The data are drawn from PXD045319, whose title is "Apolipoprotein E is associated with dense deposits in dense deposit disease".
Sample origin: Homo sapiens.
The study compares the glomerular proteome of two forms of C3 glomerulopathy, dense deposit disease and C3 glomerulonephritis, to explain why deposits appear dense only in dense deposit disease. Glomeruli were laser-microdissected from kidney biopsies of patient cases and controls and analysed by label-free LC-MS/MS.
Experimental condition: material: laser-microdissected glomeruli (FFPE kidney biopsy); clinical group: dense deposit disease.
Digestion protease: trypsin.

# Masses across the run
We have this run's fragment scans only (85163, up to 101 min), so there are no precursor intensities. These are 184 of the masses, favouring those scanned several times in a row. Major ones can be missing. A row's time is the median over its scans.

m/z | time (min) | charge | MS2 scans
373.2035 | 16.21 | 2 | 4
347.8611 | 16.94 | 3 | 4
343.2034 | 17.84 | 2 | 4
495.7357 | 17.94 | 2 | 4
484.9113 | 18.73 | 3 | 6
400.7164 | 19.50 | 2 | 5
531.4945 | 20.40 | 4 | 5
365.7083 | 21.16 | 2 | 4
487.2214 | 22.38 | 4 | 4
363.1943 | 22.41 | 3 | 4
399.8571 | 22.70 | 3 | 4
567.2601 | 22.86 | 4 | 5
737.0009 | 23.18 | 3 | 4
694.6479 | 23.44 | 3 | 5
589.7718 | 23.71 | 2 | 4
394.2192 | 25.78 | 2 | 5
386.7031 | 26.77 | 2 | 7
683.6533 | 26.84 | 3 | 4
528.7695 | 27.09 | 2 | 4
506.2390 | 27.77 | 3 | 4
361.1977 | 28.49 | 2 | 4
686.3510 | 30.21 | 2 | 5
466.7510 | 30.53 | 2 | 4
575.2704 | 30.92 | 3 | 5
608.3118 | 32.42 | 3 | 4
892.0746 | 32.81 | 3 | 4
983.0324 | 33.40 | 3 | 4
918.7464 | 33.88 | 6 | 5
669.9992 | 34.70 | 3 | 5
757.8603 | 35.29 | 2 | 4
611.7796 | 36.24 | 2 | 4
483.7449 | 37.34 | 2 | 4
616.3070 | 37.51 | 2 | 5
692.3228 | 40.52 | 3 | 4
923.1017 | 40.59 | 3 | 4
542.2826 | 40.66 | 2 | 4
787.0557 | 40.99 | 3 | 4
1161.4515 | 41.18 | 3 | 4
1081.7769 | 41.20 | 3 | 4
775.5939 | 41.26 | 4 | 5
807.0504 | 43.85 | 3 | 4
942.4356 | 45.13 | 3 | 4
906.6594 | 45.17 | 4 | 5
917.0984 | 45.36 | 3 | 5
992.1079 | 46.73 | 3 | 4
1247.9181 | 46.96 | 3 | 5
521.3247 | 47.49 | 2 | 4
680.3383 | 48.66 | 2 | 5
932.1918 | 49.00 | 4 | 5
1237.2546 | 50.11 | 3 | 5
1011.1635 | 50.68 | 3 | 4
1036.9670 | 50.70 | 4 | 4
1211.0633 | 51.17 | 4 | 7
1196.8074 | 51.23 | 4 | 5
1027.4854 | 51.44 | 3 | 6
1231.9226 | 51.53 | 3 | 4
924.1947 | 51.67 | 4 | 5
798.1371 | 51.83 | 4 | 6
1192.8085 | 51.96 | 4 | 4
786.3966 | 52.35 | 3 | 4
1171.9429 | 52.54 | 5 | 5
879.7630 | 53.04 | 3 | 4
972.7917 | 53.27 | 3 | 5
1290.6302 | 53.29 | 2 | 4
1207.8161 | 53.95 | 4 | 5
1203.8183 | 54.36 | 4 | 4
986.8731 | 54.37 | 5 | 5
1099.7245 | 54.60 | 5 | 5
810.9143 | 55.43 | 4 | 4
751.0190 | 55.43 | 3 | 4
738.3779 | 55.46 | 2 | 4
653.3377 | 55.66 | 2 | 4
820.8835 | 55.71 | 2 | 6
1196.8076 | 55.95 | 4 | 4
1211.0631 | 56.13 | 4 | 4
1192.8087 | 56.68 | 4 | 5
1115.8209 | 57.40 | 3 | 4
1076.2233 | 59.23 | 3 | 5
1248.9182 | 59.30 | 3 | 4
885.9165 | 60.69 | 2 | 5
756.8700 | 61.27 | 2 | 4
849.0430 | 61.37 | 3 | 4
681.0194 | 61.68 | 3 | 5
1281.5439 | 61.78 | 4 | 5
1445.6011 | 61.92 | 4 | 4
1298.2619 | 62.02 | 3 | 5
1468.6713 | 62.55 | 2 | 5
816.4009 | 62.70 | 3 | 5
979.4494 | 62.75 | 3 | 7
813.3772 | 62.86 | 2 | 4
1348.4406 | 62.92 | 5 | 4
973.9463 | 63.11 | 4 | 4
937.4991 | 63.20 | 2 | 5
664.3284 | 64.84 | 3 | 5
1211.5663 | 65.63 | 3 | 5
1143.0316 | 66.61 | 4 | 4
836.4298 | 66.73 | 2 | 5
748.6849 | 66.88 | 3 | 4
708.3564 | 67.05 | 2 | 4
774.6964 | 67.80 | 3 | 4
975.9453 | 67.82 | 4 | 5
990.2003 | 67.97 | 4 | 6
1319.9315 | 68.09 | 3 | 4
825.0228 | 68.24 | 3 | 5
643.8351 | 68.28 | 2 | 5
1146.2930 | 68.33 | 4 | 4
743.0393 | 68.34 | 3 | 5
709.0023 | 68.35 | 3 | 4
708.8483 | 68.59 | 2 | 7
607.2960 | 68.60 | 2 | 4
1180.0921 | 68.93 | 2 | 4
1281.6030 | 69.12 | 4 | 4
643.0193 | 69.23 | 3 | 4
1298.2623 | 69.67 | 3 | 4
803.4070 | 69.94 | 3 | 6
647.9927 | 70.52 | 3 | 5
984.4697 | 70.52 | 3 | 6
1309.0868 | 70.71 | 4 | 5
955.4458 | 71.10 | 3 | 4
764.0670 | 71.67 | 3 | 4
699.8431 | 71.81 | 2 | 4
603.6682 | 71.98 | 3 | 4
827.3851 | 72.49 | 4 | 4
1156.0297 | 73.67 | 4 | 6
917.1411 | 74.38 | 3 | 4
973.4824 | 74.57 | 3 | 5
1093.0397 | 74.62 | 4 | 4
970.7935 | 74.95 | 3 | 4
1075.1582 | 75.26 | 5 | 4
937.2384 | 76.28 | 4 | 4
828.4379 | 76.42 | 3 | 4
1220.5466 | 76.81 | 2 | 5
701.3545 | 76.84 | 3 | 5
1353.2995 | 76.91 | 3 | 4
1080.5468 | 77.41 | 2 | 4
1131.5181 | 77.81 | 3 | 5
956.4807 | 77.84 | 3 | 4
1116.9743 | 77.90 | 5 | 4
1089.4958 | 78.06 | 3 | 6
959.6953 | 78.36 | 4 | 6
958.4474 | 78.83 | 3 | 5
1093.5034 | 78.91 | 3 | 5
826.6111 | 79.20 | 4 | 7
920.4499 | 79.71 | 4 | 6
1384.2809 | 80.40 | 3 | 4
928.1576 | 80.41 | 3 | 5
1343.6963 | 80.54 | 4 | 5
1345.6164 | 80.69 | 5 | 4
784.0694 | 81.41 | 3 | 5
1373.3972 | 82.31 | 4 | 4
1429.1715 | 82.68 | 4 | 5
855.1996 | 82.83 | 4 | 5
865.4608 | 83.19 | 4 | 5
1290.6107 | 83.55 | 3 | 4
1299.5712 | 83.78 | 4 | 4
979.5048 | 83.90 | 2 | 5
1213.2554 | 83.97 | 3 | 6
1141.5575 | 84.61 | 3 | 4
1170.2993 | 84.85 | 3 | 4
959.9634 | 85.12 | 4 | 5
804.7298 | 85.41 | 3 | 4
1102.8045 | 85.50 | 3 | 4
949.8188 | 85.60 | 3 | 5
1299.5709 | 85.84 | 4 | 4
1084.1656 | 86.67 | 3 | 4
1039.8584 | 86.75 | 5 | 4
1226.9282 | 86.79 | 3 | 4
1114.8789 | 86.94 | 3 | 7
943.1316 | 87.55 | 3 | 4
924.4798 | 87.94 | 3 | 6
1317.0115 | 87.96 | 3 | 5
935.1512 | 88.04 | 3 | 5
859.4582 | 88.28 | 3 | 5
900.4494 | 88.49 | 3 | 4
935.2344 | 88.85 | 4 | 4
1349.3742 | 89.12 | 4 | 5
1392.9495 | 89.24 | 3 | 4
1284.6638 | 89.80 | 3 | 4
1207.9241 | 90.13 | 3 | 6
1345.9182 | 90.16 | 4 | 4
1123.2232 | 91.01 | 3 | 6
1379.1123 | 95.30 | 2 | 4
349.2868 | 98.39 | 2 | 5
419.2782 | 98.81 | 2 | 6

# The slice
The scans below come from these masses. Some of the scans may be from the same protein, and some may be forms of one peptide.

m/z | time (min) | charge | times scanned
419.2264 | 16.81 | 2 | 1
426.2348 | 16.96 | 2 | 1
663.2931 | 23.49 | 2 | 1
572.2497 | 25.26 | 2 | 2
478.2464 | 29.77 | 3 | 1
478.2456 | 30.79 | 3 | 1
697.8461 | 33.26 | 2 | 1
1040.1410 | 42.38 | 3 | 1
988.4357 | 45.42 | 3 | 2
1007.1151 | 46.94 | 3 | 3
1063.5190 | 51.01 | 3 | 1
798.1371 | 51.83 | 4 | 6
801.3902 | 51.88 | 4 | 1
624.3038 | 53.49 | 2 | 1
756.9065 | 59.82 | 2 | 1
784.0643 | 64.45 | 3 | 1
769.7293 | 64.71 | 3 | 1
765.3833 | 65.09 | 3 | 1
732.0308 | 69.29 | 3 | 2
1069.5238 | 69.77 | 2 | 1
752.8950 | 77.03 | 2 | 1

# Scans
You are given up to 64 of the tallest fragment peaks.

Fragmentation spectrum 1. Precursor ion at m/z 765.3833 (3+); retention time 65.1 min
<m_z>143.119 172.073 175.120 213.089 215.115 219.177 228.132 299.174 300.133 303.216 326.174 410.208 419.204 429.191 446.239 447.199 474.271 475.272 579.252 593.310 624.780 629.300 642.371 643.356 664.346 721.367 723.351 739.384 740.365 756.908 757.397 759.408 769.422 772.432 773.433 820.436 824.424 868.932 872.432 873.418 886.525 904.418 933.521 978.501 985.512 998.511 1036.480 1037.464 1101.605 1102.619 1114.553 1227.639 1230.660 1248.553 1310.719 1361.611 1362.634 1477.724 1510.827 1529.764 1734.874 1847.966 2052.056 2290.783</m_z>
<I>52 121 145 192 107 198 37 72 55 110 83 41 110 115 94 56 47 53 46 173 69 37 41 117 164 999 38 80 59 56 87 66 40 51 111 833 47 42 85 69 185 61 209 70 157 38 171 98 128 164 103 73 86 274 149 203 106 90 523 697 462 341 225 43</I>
Fragment ions:
172.07,b3
175.12,y1
300.13,b5
303.22,y2
419.20,a6
429.19,b6-H2O
447.20,b6
475.27,y4
629.30,b8-H2O
643.36,y6
740.37,y7-NH3
757.40,y7
824.42,y15²⁺
872.43,y8
985.51,y9
1114.55,y10
1227.64,y11
1477.72,y13
1734.87,y16
1847.97,y17
2052.06,y19
Top candidate: GGGAGFISGLSYLELDNPAGN[+0.9840]KR
Confidence in the match: probable
Protein: Complement component C7 (C7, P10643)

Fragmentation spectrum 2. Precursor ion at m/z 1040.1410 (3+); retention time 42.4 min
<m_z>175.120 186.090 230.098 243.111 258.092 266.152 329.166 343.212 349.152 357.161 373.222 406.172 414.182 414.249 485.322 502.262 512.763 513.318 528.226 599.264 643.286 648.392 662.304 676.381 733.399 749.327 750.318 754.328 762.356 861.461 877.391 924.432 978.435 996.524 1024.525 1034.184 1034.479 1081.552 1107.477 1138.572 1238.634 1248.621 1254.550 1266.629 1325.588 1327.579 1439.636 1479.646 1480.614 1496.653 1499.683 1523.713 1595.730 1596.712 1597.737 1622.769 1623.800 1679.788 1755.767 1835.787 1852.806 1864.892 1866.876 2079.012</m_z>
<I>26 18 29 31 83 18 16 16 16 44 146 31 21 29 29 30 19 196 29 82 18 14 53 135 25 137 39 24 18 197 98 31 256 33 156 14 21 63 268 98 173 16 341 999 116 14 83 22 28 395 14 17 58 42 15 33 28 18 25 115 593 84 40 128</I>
Fragment ions:
175.12,y1
186.09,internal GQ
230.10,internal PC[+57.0215]-CO
243.11,internal GGQ
258.09,internal PC[+57.0215]
343.21,b3
349.15,internal YGQ
357.16,internal PC[+57.0215]V
373.22,y3
406.17,internal GQYG
414.18,internal PC[+57.0215]VG
414.25,b4
485.32,a5
502.26,y4
512.76,b9²⁺
513.32,b5
528.23,internal PC[+57.0215]VGN
599.26,internal PC[+57.0215]VGNA
662.30,y5
676.38,b6
733.40,b7
749.33,y6
762.36,b14²⁺
861.46,b8
877.39,y7
924.43,b18-NH3²⁺
978.44,y8
1024.53,b9
1034.48,p-NH3³⁺
1081.55,b10
1107.48,y9
1138.57,b11
1238.63,a12
1248.62,b12-H2O
1254.55,y10
1266.63,b12
1325.59,y11
1439.64,y12
1479.65,y13-NH3
1496.65,y13
1523.71,b14
1595.73,y14
1622.77,b15
1679.79,b16
1755.77,y15
1835.79,y16-NH3
1852.81,y16
1864.89,b18
Top candidate: RSVAVYGQYGGQPC[+57.0215]VGNAFETQSC[+57.0215]EPTR
Confidence in the match: confident
Protein: Complement component C7 (C7, P10643)

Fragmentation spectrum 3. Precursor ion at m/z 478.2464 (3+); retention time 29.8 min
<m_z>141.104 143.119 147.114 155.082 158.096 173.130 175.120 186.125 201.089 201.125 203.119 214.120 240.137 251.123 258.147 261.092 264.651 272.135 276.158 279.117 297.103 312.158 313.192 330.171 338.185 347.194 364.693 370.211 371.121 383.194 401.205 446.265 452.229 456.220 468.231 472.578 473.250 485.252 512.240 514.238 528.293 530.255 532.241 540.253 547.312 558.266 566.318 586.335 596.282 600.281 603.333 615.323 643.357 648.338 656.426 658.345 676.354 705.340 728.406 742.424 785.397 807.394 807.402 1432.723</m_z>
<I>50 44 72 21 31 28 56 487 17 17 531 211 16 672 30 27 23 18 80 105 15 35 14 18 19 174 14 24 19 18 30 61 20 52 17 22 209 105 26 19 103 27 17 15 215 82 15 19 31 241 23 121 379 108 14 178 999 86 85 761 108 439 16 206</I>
Fragment ions:
158.10,y1-NH3
175.12,y1
186.13,b3-H2O²⁺
338.19,y2
364.69,y5²⁺
468.23,y3-NH3
472.58,p-NH3³⁺
485.25,y3
596.28,y10²⁺
600.28,y4
648.34,b6
785.40,y6
1432.72,p
Top candidate: K[+14.0157]VFSGDGKDFYR
Confidence in the match: probable
Protein: Complement component C7 (C7, P10643)

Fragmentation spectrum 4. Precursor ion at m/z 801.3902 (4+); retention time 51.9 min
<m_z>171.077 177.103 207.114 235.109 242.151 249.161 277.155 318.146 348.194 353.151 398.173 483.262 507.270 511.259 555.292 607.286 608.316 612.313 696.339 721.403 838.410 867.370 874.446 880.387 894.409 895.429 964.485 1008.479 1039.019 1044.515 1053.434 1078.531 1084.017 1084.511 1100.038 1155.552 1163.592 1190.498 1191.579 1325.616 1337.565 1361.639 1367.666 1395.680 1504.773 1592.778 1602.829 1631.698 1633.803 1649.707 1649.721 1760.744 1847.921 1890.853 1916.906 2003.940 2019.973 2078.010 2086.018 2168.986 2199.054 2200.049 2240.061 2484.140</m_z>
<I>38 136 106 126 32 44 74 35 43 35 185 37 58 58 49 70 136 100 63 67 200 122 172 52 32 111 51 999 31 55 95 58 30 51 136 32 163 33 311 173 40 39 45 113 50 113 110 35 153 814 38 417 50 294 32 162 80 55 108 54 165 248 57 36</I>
Fragment ions:
507.27,y4
608.32,y5
696.34,b12²⁺
721.40,y6
964.49,y8
1100.04,y20-H2O²⁺
1504.77,b13
1633.80,b14
1847.92,b16
2199.05,y20-H2O
2200.05,y20-NH3
Top candidate: RPSC[+57.0215]DIDK[+14.0157]PPPNIELTGNGYNELTGQFR
Confidence in the match: unlikely
Protein: Complement component C7 (C7, P10643), if the peptide is right

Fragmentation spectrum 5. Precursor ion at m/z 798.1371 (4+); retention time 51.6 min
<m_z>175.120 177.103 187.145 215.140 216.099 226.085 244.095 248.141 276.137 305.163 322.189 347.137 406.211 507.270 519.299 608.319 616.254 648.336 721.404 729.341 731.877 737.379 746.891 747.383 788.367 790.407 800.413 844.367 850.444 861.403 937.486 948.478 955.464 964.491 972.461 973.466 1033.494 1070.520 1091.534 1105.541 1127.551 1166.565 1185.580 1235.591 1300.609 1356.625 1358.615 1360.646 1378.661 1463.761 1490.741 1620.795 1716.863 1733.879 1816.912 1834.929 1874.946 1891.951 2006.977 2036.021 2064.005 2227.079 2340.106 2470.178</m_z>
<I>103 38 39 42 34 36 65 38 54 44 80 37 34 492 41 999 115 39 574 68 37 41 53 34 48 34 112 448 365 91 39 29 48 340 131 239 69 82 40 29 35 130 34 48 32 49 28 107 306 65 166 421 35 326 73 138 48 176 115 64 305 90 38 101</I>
Fragment ions:
175.12,y1
187.15,internal LT-CO
215.14,internal LT
216.10,internal NE-CO
226.09,internal NE-H2O
244.10,internal NE
248.14,internal QF-CO
276.14,internal QF
305.16,y2-NH3
322.19,y2
406.21,internal PPPN
507.27,y4
519.30,internal PPPNI
608.32,y5
616.25,b5
648.34,internal PPPNIE
721.40,y6
729.34,b6
844.37,b7
850.44,y7
955.46,y17-NH3²⁺
964.49,y8
972.46,b8
1127.55,y9
1166.57,b10
1356.63,y12
1360.65,b12-NH3
1490.74,b13
1816.91,b16-NH3
2340.11,b21
Top candidate: RPSC[+57.0215]DIDKPPPNIELTGN[+0.9840]GYNELTGQFR
Confidence in the match: likely
Lower-ranked matches: RPSC[+57.0215]DIDKPPPN[+0.9840]IELTGNGYNELTGQFR, unlikely
Protein: Complement component C7 (C7, P10643)

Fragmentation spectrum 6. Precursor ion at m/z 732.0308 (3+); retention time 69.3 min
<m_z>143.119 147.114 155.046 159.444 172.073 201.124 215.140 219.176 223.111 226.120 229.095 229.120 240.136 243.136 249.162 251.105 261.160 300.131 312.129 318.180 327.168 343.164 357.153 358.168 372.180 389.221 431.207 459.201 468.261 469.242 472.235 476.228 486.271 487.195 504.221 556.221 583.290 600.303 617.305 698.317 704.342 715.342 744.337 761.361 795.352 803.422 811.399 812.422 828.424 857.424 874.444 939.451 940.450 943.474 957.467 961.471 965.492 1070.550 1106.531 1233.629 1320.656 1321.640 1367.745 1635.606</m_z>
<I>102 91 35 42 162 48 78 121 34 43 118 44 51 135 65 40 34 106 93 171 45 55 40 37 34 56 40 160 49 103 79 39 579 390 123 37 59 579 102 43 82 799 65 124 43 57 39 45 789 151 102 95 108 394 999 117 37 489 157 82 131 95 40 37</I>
Fragment ions:
147.11,y1
172.07,b2
201.12,internal IS
215.14,internal LE-CO
226.12,internal PAG
229.10,b3
229.12,internal LD
243.14,internal LE
251.11,internal SY
261.16,y2
300.13,b4
318.18,y3
343.16,internal LDN
357.15,b5
358.17,y7²⁺
389.22,y4
469.24,y5-NH3
476.23,a6
486.27,y5
504.22,b6
583.29,y6-NH3
600.30,y6
617.31,b7
698.32,y7-NH3
704.34,b8
715.34,y7
761.36,b9
811.40,y8-NH3
828.42,y8
874.44,b10
939.45,y9-H2O
940.45,y9-NH3
943.47,b11-H2O
957.47,y9
961.47,b11
1070.55,y10
1106.53,b12-H2O
1233.63,y11
1320.66,y12
Top candidate: [+57.0215]-GGGAGFISGLSYLELDNPAGNK
Confidence in the match: possible
Protein: Complement component C7 (C7, P10643), if the peptide is right

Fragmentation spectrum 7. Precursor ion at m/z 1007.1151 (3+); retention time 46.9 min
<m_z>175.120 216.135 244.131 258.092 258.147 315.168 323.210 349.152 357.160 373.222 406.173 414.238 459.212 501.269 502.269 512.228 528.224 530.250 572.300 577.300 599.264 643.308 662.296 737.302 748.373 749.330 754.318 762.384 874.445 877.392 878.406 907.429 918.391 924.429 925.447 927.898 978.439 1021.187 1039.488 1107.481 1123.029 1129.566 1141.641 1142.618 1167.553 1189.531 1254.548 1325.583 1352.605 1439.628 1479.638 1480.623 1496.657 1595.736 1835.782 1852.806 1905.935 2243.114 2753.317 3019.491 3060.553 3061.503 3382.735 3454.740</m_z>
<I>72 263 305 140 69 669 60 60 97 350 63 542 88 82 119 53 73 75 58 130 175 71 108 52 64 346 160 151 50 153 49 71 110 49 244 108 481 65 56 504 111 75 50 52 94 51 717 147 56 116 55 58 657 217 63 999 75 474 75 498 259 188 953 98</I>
Compared with scan 2, this peptide measures about 99.08 Da lighter. Shared peaks include that scan's y8, y9, y10, y11, y12, y13, y14 and y16. Moved by the same mass: that scan's b3 to 244.13 (b2 here), b4 to 315.17 (b3 here), b5 to 414.24 (b4 here), b6 to 577.30 (b5 here), b8 to 762.38 (b7 here).
Fragment ions:
175.12,y1
216.14,a2
244.13,b2
258.09,internal PC[+57.0215]
315.17,b3
349.15,internal YGQ
357.16,internal PC[+57.0215]V
373.22,y3
406.17,internal GQYG
414.24,b4
502.27,y4
528.22,internal PC[+57.0215]VGN
577.30,b5
599.26,internal PC[+57.0215]VGNA
662.30,y5
749.33,y6
762.38,b7
877.39,y7
907.43,b8-H2O
918.39,y16-NH3²⁺
925.45,b8
978.44,y8
1039.49,b10
1107.48,y9
1167.55,b11
1254.55,y10
1325.58,y11
1439.63,y12
1479.64,y13-NH3
1496.66,y13
1595.74,y14
1835.78,y16-NH3
1852.81,y16
Top candidate: [+57.0215]-SVAVYGQYGGQPC[+57.0215]VGNAFETQSC[+57.0215]EPTR
Confidence in the match: likely
Protein: Complement component C7 (C7, P10643), if the peptide is right

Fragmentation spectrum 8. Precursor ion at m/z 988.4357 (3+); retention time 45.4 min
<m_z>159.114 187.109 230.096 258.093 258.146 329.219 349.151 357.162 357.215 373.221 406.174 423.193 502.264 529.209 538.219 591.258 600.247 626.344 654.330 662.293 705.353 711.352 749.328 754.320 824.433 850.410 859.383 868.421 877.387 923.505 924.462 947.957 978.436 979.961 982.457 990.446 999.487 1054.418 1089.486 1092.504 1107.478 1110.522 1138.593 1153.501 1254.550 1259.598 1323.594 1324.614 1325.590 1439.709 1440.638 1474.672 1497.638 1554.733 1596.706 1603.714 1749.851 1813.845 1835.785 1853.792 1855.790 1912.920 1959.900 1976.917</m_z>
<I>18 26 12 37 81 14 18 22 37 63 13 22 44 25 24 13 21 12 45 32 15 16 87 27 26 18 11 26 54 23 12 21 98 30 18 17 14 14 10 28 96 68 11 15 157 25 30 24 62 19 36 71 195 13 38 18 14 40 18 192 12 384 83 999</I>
Compared with scan 2, this peptide measures about 155.12 Da lighter. Shared peaks include that scan's y4, y5, y6, y7, y8, y9, y10 and y11.
Fragment ions:
159.11,a2
187.11,b2
258.15,b3
329.22,a4
349.15,internal YGQ
357.16,internal PC[+57.0215]V
357.22,b4
373.22,y3
406.17,internal GQYG
502.26,y4
529.21,internal PC[+57.0215]VGN[+0.9840]
600.25,internal PC[+57.0215]VGN[+0.9840]A
662.29,y5
705.35,b7
749.33,y6
850.41,b8-H2O
859.38,y7-H2O
868.42,b8
877.39,y7
978.44,y8
982.46,b10
1092.50,b11-H2O
1107.48,y9
1110.52,b11
1254.55,y10
1325.59,y11
1497.64,y13
1596.71,y14
1835.79,y16-H2O
1853.79,y16
Top candidate: SVAVYGQYGGQPC[+57.0215]VGN[+0.9840]AFETQSC[+57.0215]EPTR
Confidence in the match: probable
Protein: Complement component C7 (C7, P10643)

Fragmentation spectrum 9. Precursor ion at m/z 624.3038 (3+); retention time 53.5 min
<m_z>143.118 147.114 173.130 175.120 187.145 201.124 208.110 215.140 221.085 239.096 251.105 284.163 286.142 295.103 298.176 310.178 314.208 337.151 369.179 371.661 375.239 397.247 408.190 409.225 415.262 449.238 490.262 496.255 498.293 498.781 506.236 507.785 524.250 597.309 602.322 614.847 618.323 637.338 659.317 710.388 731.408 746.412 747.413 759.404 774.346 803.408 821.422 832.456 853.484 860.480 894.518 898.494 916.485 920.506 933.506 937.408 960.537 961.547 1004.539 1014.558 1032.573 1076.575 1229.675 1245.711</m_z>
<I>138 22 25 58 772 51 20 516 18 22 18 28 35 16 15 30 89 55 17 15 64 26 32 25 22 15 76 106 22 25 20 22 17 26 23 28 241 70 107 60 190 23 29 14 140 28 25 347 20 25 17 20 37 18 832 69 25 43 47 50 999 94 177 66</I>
Fragment ions:
175.12,y1
369.18,b3-H2O
409.23,y3
496.26,y4
506.24,b4-H2O
524.25,b4
637.34,b5
659.32,y5
774.35,y6
803.41,b7-H2O
821.42,b7
916.49,b8-H2O
937.41,y7
Top candidate: [+57.0215]-ELSHLPSLYDYSAYR
Confidence in the match: unlikely
Protein: Complement component C7 (C7, P10643), if the peptide is right

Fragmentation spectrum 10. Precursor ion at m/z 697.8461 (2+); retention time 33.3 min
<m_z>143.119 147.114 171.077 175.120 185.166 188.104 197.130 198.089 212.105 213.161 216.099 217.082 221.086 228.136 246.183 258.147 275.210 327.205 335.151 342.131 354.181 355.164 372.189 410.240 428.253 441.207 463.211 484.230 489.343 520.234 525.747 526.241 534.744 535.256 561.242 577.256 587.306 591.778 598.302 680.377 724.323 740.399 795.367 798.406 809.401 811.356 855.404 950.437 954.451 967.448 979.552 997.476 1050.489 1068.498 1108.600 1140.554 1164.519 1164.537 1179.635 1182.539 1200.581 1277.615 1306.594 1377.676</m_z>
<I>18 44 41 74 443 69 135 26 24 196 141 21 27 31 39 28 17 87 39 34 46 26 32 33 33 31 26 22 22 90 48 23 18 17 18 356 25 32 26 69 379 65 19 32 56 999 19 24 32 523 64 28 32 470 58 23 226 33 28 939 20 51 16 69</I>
Fragment ions:
175.12,y1
185.17,a2
188.10,internal NT-CO
198.09,internal NT-H2O
213.16,b2
216.10,internal NT
228.14,internal IN
258.15,internal TK[+27.9949]
327.21,b3
335.15,y2
354.18,internal NTK[+27.9949]-H2O
372.19,internal NTK[+27.9949]
410.24,b4-H2O
428.25,b4
463.21,y3
484.23,y8²⁺
520.23,y4
525.75,y9-H2O²⁺
526.24,y9-NH3²⁺
577.26,y5
591.78,y10²⁺
724.32,y6
811.36,y7
967.45,y8
1050.49,y9-H2O
1068.50,y9
1164.52,y10-H2O
1182.54,y10
1277.62,y11-H2O
Top candidate: VINTK[+27.9949]SFGGQC[+57.0215]R
Confidence in the match: probable
Protein: Complement component C7 (C7, P10643)

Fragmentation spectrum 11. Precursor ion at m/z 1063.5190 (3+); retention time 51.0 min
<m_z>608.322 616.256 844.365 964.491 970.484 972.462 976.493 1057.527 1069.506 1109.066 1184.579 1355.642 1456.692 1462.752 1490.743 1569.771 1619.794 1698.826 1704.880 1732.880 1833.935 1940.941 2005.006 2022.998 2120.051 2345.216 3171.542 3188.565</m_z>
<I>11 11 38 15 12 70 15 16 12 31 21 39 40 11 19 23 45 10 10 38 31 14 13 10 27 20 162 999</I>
Fragment ions:
608.32,y5
616.26,b5
844.37,b7
964.49,y8
972.46,b8
1057.53,p-H2O³⁺
1069.51,b9
1109.07,y20²⁺
1184.58,y10
1355.64,y12
1456.69,y13
1462.75,a13
1490.74,b13
1569.77,y14
1619.79,b14
1698.83,y15
1704.88,a15
1732.88,b15
1833.94,b16
2005.01,b18
2023.00,y18
2120.05,y19
2345.22,y21
3188.57,p
Top candidate: RPSC[+57.0215]DIDKPPPNIELTGNGYNELTGQFR
Confidence in the match: probable
Protein: Complement component C7 (C7, P10643)

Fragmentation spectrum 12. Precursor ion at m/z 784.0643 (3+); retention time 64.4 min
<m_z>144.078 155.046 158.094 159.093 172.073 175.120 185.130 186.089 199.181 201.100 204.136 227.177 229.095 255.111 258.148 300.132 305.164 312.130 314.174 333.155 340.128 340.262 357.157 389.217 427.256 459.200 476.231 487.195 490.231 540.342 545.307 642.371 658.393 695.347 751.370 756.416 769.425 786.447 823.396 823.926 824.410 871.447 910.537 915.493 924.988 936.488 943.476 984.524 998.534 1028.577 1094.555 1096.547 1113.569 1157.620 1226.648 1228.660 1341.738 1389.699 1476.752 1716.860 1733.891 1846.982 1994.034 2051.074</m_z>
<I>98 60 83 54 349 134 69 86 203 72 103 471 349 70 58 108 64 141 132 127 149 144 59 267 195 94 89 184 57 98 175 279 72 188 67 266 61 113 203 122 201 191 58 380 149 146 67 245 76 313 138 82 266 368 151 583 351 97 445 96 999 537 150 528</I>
Fragment ions:
144.08,a2
158.09,y1-NH3
172.07,b2
175.12,y1
186.09,internal GGA
201.10,a3
229.10,b3
258.15,internal ISG
300.13,b4
333.16,internal GAGF
357.16,b5
389.22,internal AGFI
545.31,y5
642.37,y6
695.35,y12²⁺
756.42,y7
823.93,y15²⁺
871.45,y8
943.48,b11-H2O
984.52,y9
1096.55,y10-NH3
1113.57,y10
1226.65,y11
1389.70,y12
1476.75,y13
1716.86,y16-NH3
1733.89,y16
1846.98,y17
1994.03,y18
2051.07,y19
Top candidate: [+57.0215]-GGGAGFISGLSYLELDNPAGNKR
Confidence in the match: possible
Protein: Complement component C7 (C7, P10643), if the peptide is right

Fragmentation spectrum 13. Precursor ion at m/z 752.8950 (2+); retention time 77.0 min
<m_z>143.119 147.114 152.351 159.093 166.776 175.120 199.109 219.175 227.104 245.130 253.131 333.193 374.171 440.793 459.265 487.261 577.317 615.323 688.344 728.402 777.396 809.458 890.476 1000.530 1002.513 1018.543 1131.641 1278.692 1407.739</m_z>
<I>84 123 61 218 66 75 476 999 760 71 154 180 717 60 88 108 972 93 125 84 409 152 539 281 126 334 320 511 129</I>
Fragment ions:
147.11,y1
159.09,imm W
199.11,a2
227.10,b2
245.13,internal PF
333.19,y2
374.17,b3
459.27,a4
487.26,b4
577.32,y4
615.32,b5
688.34,y5-H2O
728.40,b6
777.40,y6
890.48,y7
1000.53,y8-H2O
1018.54,y8
1278.69,y10
1407.74,y11
Top candidate: PEFLQLAEPFWK
Confidence in the match: confident
Protein: Complement component C7 (C7, P10643)

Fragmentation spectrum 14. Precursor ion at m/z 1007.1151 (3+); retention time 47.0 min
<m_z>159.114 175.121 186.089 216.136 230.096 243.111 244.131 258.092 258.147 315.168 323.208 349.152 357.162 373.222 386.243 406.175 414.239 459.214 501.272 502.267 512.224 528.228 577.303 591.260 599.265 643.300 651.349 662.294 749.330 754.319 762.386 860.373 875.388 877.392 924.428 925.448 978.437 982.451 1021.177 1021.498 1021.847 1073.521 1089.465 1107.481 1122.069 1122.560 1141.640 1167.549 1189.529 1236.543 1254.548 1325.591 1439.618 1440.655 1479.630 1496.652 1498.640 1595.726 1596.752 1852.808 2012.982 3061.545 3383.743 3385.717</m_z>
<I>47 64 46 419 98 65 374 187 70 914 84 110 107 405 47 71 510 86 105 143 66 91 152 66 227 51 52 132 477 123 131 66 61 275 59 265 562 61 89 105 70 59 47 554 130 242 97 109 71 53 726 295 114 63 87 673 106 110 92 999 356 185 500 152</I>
Compared with scan 8, the neutral mass is about 56.04 Da heavier. The peaks in common include that scan's y4, y5, y6, y7, y8, y9, y10 and y11.
Fragment ions:
175.12,y1
186.09,internal GQ
216.14,a2
230.10,internal PC[+57.0215]-CO
243.11,internal GGQ
244.13,b2
258.09,internal PC[+57.0215]
315.17,b3
349.15,internal YGQ
357.16,internal PC[+57.0215]V
373.22,y3
386.24,a4
406.18,internal GQYG
414.24,b4
502.27,y4
528.23,internal PC[+57.0215]VGN
577.30,b5
599.27,internal PC[+57.0215]VGNA
662.29,y5
749.33,y6
762.39,b7
860.37,y7-NH3
877.39,y7
925.45,b8
978.44,y8
1089.47,y9-H2O
1107.48,y9
1167.55,b11
1236.54,y10-H2O
1254.55,y10
1325.59,y11
1439.62,y12
1479.63,y13-NH3
1496.65,y13
1595.73,y14
1852.81,y16
Top candidate: [+57.0215]-SVAVYGQYGGQPC[+57.0215]VGNAFETQSC[+57.0215]EPTR
Confidence in the match: likely
Protein: Complement component C7 (C7, P10643), if the peptide is right

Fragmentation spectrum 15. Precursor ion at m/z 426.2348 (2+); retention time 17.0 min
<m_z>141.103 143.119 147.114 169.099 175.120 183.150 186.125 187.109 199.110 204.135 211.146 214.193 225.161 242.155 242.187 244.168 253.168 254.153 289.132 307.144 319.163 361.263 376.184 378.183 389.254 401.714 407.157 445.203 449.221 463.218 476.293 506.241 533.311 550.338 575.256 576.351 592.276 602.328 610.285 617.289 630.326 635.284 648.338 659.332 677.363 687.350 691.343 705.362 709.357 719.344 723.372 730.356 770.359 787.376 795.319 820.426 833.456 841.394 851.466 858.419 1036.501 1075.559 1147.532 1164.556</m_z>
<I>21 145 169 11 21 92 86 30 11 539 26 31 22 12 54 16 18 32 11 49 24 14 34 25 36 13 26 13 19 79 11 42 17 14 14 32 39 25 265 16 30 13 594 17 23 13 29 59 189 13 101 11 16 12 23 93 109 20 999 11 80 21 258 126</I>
Fragment ions:
147.11,y1
186.13,y2-H2O
187.11,y2-NH3
204.14,y2
214.19,a2
225.16,b2-NH3
242.19,b2
319.16,y3
361.26,a3
376.18,y4
389.25,b3
407.16,internal FSGD
445.20,y5-H2O
463.22,y5
476.29,b4
533.31,b5
592.28,y6-H2O
610.29,y6
630.33,b6-H2O
648.34,b6
677.36,a7
687.35,b7-H2O
691.34,y7-H2O
705.36,b7
709.36,y7
851.47,p
Top candidate: K[+14.0157]VFSGDGK
Confidence in the match: probable
Protein: Complement component C7 (C7, P10643)

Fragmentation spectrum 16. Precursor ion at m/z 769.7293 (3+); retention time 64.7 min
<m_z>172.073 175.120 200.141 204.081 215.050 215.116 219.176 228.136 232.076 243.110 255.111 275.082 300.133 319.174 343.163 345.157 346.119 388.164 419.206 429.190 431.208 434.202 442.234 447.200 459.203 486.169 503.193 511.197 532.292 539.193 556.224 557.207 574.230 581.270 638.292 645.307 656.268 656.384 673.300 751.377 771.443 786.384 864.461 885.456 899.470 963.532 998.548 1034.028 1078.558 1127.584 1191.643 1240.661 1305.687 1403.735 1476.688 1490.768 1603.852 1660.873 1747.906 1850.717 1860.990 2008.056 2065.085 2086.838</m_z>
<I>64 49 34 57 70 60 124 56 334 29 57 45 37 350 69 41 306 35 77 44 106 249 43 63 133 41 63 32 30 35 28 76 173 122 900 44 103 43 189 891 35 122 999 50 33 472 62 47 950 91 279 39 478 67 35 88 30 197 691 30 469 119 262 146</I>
Compared with scan 1, this peptide measures about 13.04 Da heavier. The peaks in common include scan 1's b3, b5, b6 and y1. Moved by the same mass: that scan's y6 to 656.38, y8 to 885.46, y9 to 998.55, y10 to 1127.58, y11 to 1240.66.
Fragment ions:
172.07,b3
175.12,y1
215.12,a4
243.11,b4
300.13,b5
343.16,internal LDN
419.21,a6
429.19,b6-H2O
447.20,b6
656.38,y6
885.46,y8
998.55,y9
1127.58,y10
1240.66,y11
1403.74,y12
1490.77,y13
1603.85,y14
1660.87,y15
1747.91,y16
1860.99,y17
2008.06,y18
2065.09,y19
Top candidate: GGGAGFISGLSYLELDNPAGNK[+14.0157]R
Confidence in the match: likely
Protein: Complement component C7 (C7, P10643), if the peptide is right

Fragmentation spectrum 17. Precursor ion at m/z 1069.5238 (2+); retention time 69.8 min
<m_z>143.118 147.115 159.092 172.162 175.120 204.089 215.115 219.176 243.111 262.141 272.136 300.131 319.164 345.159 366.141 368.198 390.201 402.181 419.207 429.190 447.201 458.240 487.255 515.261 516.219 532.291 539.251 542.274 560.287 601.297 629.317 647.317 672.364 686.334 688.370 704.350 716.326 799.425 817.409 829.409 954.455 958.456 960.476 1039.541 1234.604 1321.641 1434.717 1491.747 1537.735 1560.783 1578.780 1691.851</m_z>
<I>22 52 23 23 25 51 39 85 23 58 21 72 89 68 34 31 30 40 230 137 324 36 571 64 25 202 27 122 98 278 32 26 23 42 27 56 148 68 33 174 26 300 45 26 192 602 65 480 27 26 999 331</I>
Compared with scan 1, this peptide measures about 156.10 Da lighter. Recurring here: scan 1's b5 and b6. Moved by the same mass: scan 1's y6 to 487.26 (y5 here), y7 to 601.30 (y6 here), y8 to 716.33 (y7 here), y9 to 829.41 (y8 here), y10 to 958.46 (y9 here).
Fragment ions:
147.12,y1
215.12,a4
243.11,b4
262.14,y2
272.14,a5
300.13,b5
319.16,y3
390.20,y4
419.21,a6
429.19,b6-H2O
447.20,b6
487.26,y5
532.29,a7
542.27,b7-H2O
560.29,b7
601.30,y6
647.32,b8
686.33,b9-H2O
704.35,b9
716.33,y7
799.43,b10-H2O
829.41,y8
958.46,y9
1234.60,y11
1321.64,y12
1434.72,y13
1491.75,y14
1560.78,y15-H2O
1578.78,y15
1691.85,y16
Top candidate: GGGAGFISGLSYLELDNPAGN[+0.9840]K
Confidence in the match: confident
Protein: Complement component C7 (C7, P10643)

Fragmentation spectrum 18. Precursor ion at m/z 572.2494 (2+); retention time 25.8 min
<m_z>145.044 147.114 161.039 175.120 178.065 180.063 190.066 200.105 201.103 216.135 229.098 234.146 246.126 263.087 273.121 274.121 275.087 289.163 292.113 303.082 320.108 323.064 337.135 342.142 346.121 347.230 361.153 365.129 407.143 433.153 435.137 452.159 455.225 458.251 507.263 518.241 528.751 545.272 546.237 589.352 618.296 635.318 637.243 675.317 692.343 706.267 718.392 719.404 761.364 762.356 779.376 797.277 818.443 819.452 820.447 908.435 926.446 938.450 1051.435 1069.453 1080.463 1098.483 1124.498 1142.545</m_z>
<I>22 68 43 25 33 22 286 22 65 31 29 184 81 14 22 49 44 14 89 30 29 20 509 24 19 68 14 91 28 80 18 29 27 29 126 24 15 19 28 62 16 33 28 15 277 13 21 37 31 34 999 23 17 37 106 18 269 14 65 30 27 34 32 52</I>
Fragment ions:
147.11,y1
190.07,a1
216.14,y2-H2O
234.15,y2
246.13,internal C[+57.0215]I-CO
273.12,internal SGQ
274.12,internal C[+57.0215]I
337.14,a2
346.12,internal GQC[+57.0215]
347.23,y3
361.15,internal C[+57.0215]IS
365.13,b2
433.15,internal SGQC[+57.0215]
452.16,b3
507.26,y4
618.30,y5-NH3
635.32,y5
637.24,b5
675.32,y6-NH3
692.34,y6
761.36,y7-H2O
762.36,y7-NH3
779.38,y7
797.28,b6
908.44,y8-H2O
926.45,y8
Top candidate: [+57.0215]-C[+57.0215]FSGQC[+57.0215]ISK
Confidence in the match: likely
Protein: Complement component C7 (C7, P10643), if the peptide is right

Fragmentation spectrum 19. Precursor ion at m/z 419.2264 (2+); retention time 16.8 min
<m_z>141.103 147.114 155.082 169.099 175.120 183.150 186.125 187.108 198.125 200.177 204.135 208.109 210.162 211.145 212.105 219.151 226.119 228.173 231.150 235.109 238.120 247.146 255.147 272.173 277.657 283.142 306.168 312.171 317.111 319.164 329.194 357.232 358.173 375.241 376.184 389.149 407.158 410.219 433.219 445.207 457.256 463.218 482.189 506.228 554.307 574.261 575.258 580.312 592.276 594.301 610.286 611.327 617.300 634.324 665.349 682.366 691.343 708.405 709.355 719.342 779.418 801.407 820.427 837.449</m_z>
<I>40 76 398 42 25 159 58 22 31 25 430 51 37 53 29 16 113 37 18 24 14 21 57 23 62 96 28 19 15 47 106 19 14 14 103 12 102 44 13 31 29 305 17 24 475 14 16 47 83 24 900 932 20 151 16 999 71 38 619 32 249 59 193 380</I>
Relative to scan 15, the neutral mass is about 14.02 Da lighter. Recurring here: scan 15's y1, y2, y3, y4, y5, y6 and y7. Moved by the same mass: scan 15's b2 to 228.17, b3 to 375.24, b6 to 634.32, b7 to 691.34.
Fragment ions:
147.11,y1
186.13,y2-H2O
187.11,y2-NH3
200.18,a2
204.14,y2
210.16,b2-H2O
211.15,b2-NH3
228.17,b2
317.11,internal SGDG
319.16,y3
357.23,b3-H2O
358.17,y4-H2O
375.24,b3
376.18,y4
407.16,internal FSGD
445.21,y5-H2O
463.22,y5
592.28,y6-H2O
610.29,y6
617.30,b6-NH3
634.32,b6
691.34,b7
709.36,y7
837.45,p
Top candidate: KVFSGDGK
Confidence in the match: confident
Protein: Complement component C7 (C7, P10643)
Probably co-isolated: GPAGPQGPR, charge 2, m/z 418.72; its peaks: b2 155.08, y1 175.12, b3 226.12, y2 272.17, b4 283.14, y3 329.19, y4 457.26, y5 554.31, y6 611.33, y7 682.37, y8 779.42

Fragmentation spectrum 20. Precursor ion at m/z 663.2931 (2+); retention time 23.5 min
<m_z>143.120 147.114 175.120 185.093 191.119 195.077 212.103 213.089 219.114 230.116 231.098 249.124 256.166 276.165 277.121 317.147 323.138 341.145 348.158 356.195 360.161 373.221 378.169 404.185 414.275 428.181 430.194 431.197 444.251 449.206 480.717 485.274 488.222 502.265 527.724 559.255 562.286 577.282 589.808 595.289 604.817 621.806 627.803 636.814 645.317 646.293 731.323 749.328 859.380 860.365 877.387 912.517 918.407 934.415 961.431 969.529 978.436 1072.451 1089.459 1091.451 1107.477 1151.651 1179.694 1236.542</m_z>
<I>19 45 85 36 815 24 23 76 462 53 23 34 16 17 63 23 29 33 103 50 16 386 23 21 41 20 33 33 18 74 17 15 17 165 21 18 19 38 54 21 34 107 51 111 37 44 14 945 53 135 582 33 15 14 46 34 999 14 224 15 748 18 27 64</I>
Compared with scan 2, this peptide measures about 1792.83 Da lighter. The peaks in common include scan 2's y1, y3, y4, y6, y7, y8 and y9.
Fragment ions:
175.12,y1
191.12,a2
212.10,internal TQ-H2O
213.09,internal ET-H2O
219.11,b2
230.12,internal TQ
231.10,internal ET
249.12,internal FE-CO
276.17,y2
277.12,internal FE
317.15,internal TQS
323.14,y5-NH3²⁺
348.16,b3
356.20,y3-NH3
373.22,y3
378.17,internal FET
430.19,y7-H2O²⁺
431.20,b4-H2O
449.21,b4
480.72,y8-H2O²⁺
502.27,y4
559.26,b5-H2O
646.29,b6-H2O
731.32,y6-H2O
749.33,y6
859.38,y7-H2O
860.37,y7-NH3
877.39,y7
978.44,y8
1089.46,y9-H2O
1107.48,y9
1236.54,y10-H2O
Top candidate: AFETQSC[+57.0215]EPTR
Confidence in the match: confident
Protein: Complement component C7 (C7, P10643)

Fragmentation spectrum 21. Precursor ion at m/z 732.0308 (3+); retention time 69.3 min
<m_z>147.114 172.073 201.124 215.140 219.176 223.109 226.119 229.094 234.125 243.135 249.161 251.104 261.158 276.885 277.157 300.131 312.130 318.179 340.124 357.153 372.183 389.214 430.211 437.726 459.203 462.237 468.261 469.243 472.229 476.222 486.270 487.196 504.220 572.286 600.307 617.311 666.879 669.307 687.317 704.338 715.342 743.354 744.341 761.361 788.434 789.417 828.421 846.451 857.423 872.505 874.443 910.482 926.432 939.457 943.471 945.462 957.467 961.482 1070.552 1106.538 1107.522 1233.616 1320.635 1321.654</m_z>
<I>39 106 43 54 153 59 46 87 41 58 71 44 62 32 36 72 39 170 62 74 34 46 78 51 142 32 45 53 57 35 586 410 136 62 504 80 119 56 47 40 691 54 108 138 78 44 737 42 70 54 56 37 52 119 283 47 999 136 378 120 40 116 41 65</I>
Fragment ions:
147.11,y1
172.07,b2
201.12,internal IS
215.14,internal LE-CO
223.11,internal SY-CO
226.12,internal PAG
229.09,b3
243.14,internal LE
249.16,internal YL-CO
251.10,internal SY
261.16,y2
277.16,internal YL
300.13,b4
318.18,y3
357.15,b5
372.18,y4-NH3
389.21,y4
469.24,y5-NH3
486.27,y5
504.22,b6
600.31,y6
617.31,b7
704.34,b8
715.34,y7
743.35,b9-H2O
761.36,b9
828.42,y8
846.45,a10
874.44,b10
910.48,y17-H2O²⁺
939.46,y9-H2O
943.47,b11-H2O
957.47,y9
961.48,b11
1070.55,y10
1106.54,b12-H2O
1233.62,y11
1320.64,y12
Top candidate: [+57.0215]-GGGAGFISGLSYLELDNPAGNK
Confidence in the match: possible
Protein: Complement component C7 (C7, P10643), if the peptide is right

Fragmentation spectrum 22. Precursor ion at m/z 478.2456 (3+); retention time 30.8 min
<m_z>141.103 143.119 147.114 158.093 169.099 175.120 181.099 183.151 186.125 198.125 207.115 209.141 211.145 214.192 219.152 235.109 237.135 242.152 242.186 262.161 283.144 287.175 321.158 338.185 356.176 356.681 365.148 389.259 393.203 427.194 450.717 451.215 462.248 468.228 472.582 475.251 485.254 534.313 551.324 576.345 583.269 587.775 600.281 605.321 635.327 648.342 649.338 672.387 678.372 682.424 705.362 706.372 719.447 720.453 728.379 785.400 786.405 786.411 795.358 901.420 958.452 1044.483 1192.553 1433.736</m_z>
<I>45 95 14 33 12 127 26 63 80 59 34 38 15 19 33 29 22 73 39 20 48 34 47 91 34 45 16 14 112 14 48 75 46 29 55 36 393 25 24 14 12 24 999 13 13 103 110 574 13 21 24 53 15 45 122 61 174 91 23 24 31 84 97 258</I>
The same precursor as scan 3. Shared peaks include that scan's b6, y1, y2, y3, y4 and y6.
Fragment ions:
158.09,y1-NH3
175.12,y1
186.13,b3-H2O²⁺
207.12,internal FS-CO
214.19,a2
235.11,internal FS
242.19,b2
321.16,y2-NH3
338.19,y2
356.18,y5-NH3²⁺
389.26,b3
393.20,y6²⁺
450.72,y7²⁺
468.23,y3-NH3
485.25,y3
600.28,y4
648.34,b6
705.36,b7
728.38,y5
785.40,y6
1044.48,y9
Top candidate: K[+14.0157]VFSGDGKDFYR
Confidence in the match: probable
Protein: Complement component C7 (C7, P10643)

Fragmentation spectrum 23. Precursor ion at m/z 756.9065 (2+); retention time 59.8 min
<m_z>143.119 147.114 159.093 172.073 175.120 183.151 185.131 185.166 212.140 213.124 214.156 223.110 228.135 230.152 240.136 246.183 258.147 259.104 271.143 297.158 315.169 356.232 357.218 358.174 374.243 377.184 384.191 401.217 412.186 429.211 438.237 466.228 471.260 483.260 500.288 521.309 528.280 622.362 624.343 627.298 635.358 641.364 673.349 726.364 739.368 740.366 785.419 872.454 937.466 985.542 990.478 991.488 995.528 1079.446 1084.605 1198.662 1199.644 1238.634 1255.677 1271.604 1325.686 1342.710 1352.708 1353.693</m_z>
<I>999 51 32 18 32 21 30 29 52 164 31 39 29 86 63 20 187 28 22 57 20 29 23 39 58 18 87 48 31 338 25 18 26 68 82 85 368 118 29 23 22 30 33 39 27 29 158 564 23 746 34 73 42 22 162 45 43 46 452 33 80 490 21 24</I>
Fragment ions:
143.12,a1
147.11,y1
172.07,internal GN
228.14,internal QV
230.15,a2
240.14,b2-H2O
246.18,y2
258.15,b2
259.10,internal SGN
271.14,internal GNV
297.16,b3-H2O
315.17,b3
356.23,y3-H2O
357.22,y3-NH3
358.17,internal SGNV
374.24,y3
377.18,internal TFQ
401.22,a4
412.19,b4-NH3
429.21,b4
500.29,a5
521.31,y4
528.28,b5
622.36,y5
624.34,b6-NH3
641.36,b6
785.42,y6
872.45,y7
985.54,y8
1084.61,y9
1198.66,y10
1238.63,y11-NH3
1255.68,y11
1325.69,y12-NH3
1342.71,y12
Top candidate: [+57.0215]-LSGNVLSYTFQVK
Confidence in the match: likely
Protein: Complement component C7 (C7, P10643), if the peptide is right

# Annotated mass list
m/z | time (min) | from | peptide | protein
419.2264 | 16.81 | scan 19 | KVFSGDGK | C7
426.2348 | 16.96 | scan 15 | K[+14.0157]VFSGDGK | C7
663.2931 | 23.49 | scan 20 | AFETQSC[+57.0215]EPTR | C7
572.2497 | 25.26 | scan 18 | [+57.0215]-C[+57.0215]FSGQC[+57.0215]ISK (uncertain) | C7, if the peptide is right
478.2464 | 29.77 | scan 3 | K[+14.0157]VFSGDGKDFYR | C7
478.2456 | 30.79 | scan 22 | K[+14.0157]VFSGDGKDFYR | C7
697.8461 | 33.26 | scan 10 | VINTK[+27.9949]SFGGQC[+57.0215]R | C7
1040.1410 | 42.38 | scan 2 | RSVAVYGQYGGQPC[+57.0215]VGNAFETQSC[+57.0215]EPTR | C7
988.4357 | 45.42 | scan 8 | SVAVYGQYGGQPC[+57.0215]VGN[+0.9840]AFETQSC[+57.0215]EPTR | C7
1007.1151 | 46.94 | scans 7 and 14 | [+57.0215]-SVAVYGQYGGQPC[+57.0215]VGNAFETQSC[+57.0215]EPTR (uncertain) | C7, if the peptide is right
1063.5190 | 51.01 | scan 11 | RPSC[+57.0215]DIDKPPPNIELTGNGYNELTGQFR | C7
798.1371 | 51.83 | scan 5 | RPSC[+57.0215]DIDKPPPNIELTGN[+0.9840]GYNELTGQFR (site uncertain) | C7
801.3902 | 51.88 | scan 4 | RPSC[+57.0215]DIDK[+14.0157]PPPNIELTGNGYNELTGQFR (only a guess) | C7, if the peptide is right
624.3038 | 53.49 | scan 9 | [+57.0215]-ELSHLPSLYDYSAYR (only a guess) | C7, if the peptide is right
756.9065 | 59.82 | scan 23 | [+57.0215]-LSGNVLSYTFQVK (uncertain) | C7, if the peptide is right
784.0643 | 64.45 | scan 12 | [+57.0215]-GGGAGFISGLSYLELDNPAGNKR (only a guess) | C7, if the peptide is right
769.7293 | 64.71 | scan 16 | GGGAGFISGLSYLELDNPAGNK[+14.0157]R (uncertain) | C7, if the peptide is right
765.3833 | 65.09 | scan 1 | GGGAGFISGLSYLELDNPAGN[+0.9840]KR | C7
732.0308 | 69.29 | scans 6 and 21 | [+57.0215]-GGGAGFISGLSYLELDNPAGNK (uncertain) | C7, if the peptide is right
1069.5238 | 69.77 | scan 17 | GGGAGFISGLSYLELDNPAGN[+0.9840]K | C7
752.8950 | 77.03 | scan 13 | PEFLQLAEPFWK | C7

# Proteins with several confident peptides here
- Scans 1, 2, 3, 5, 8, 10, 11, 13, 15, 17, 19, 20 and 22: 10 peptides of Complement component C7 (C7, P10643). These scans cover residues 50-77, 125-152, 155-178, 267-278 and 379-401 of its 843 residues. Scans 4, 6, 7, 9, 12, 14, 16, 18, 21 and 23 may belong here too.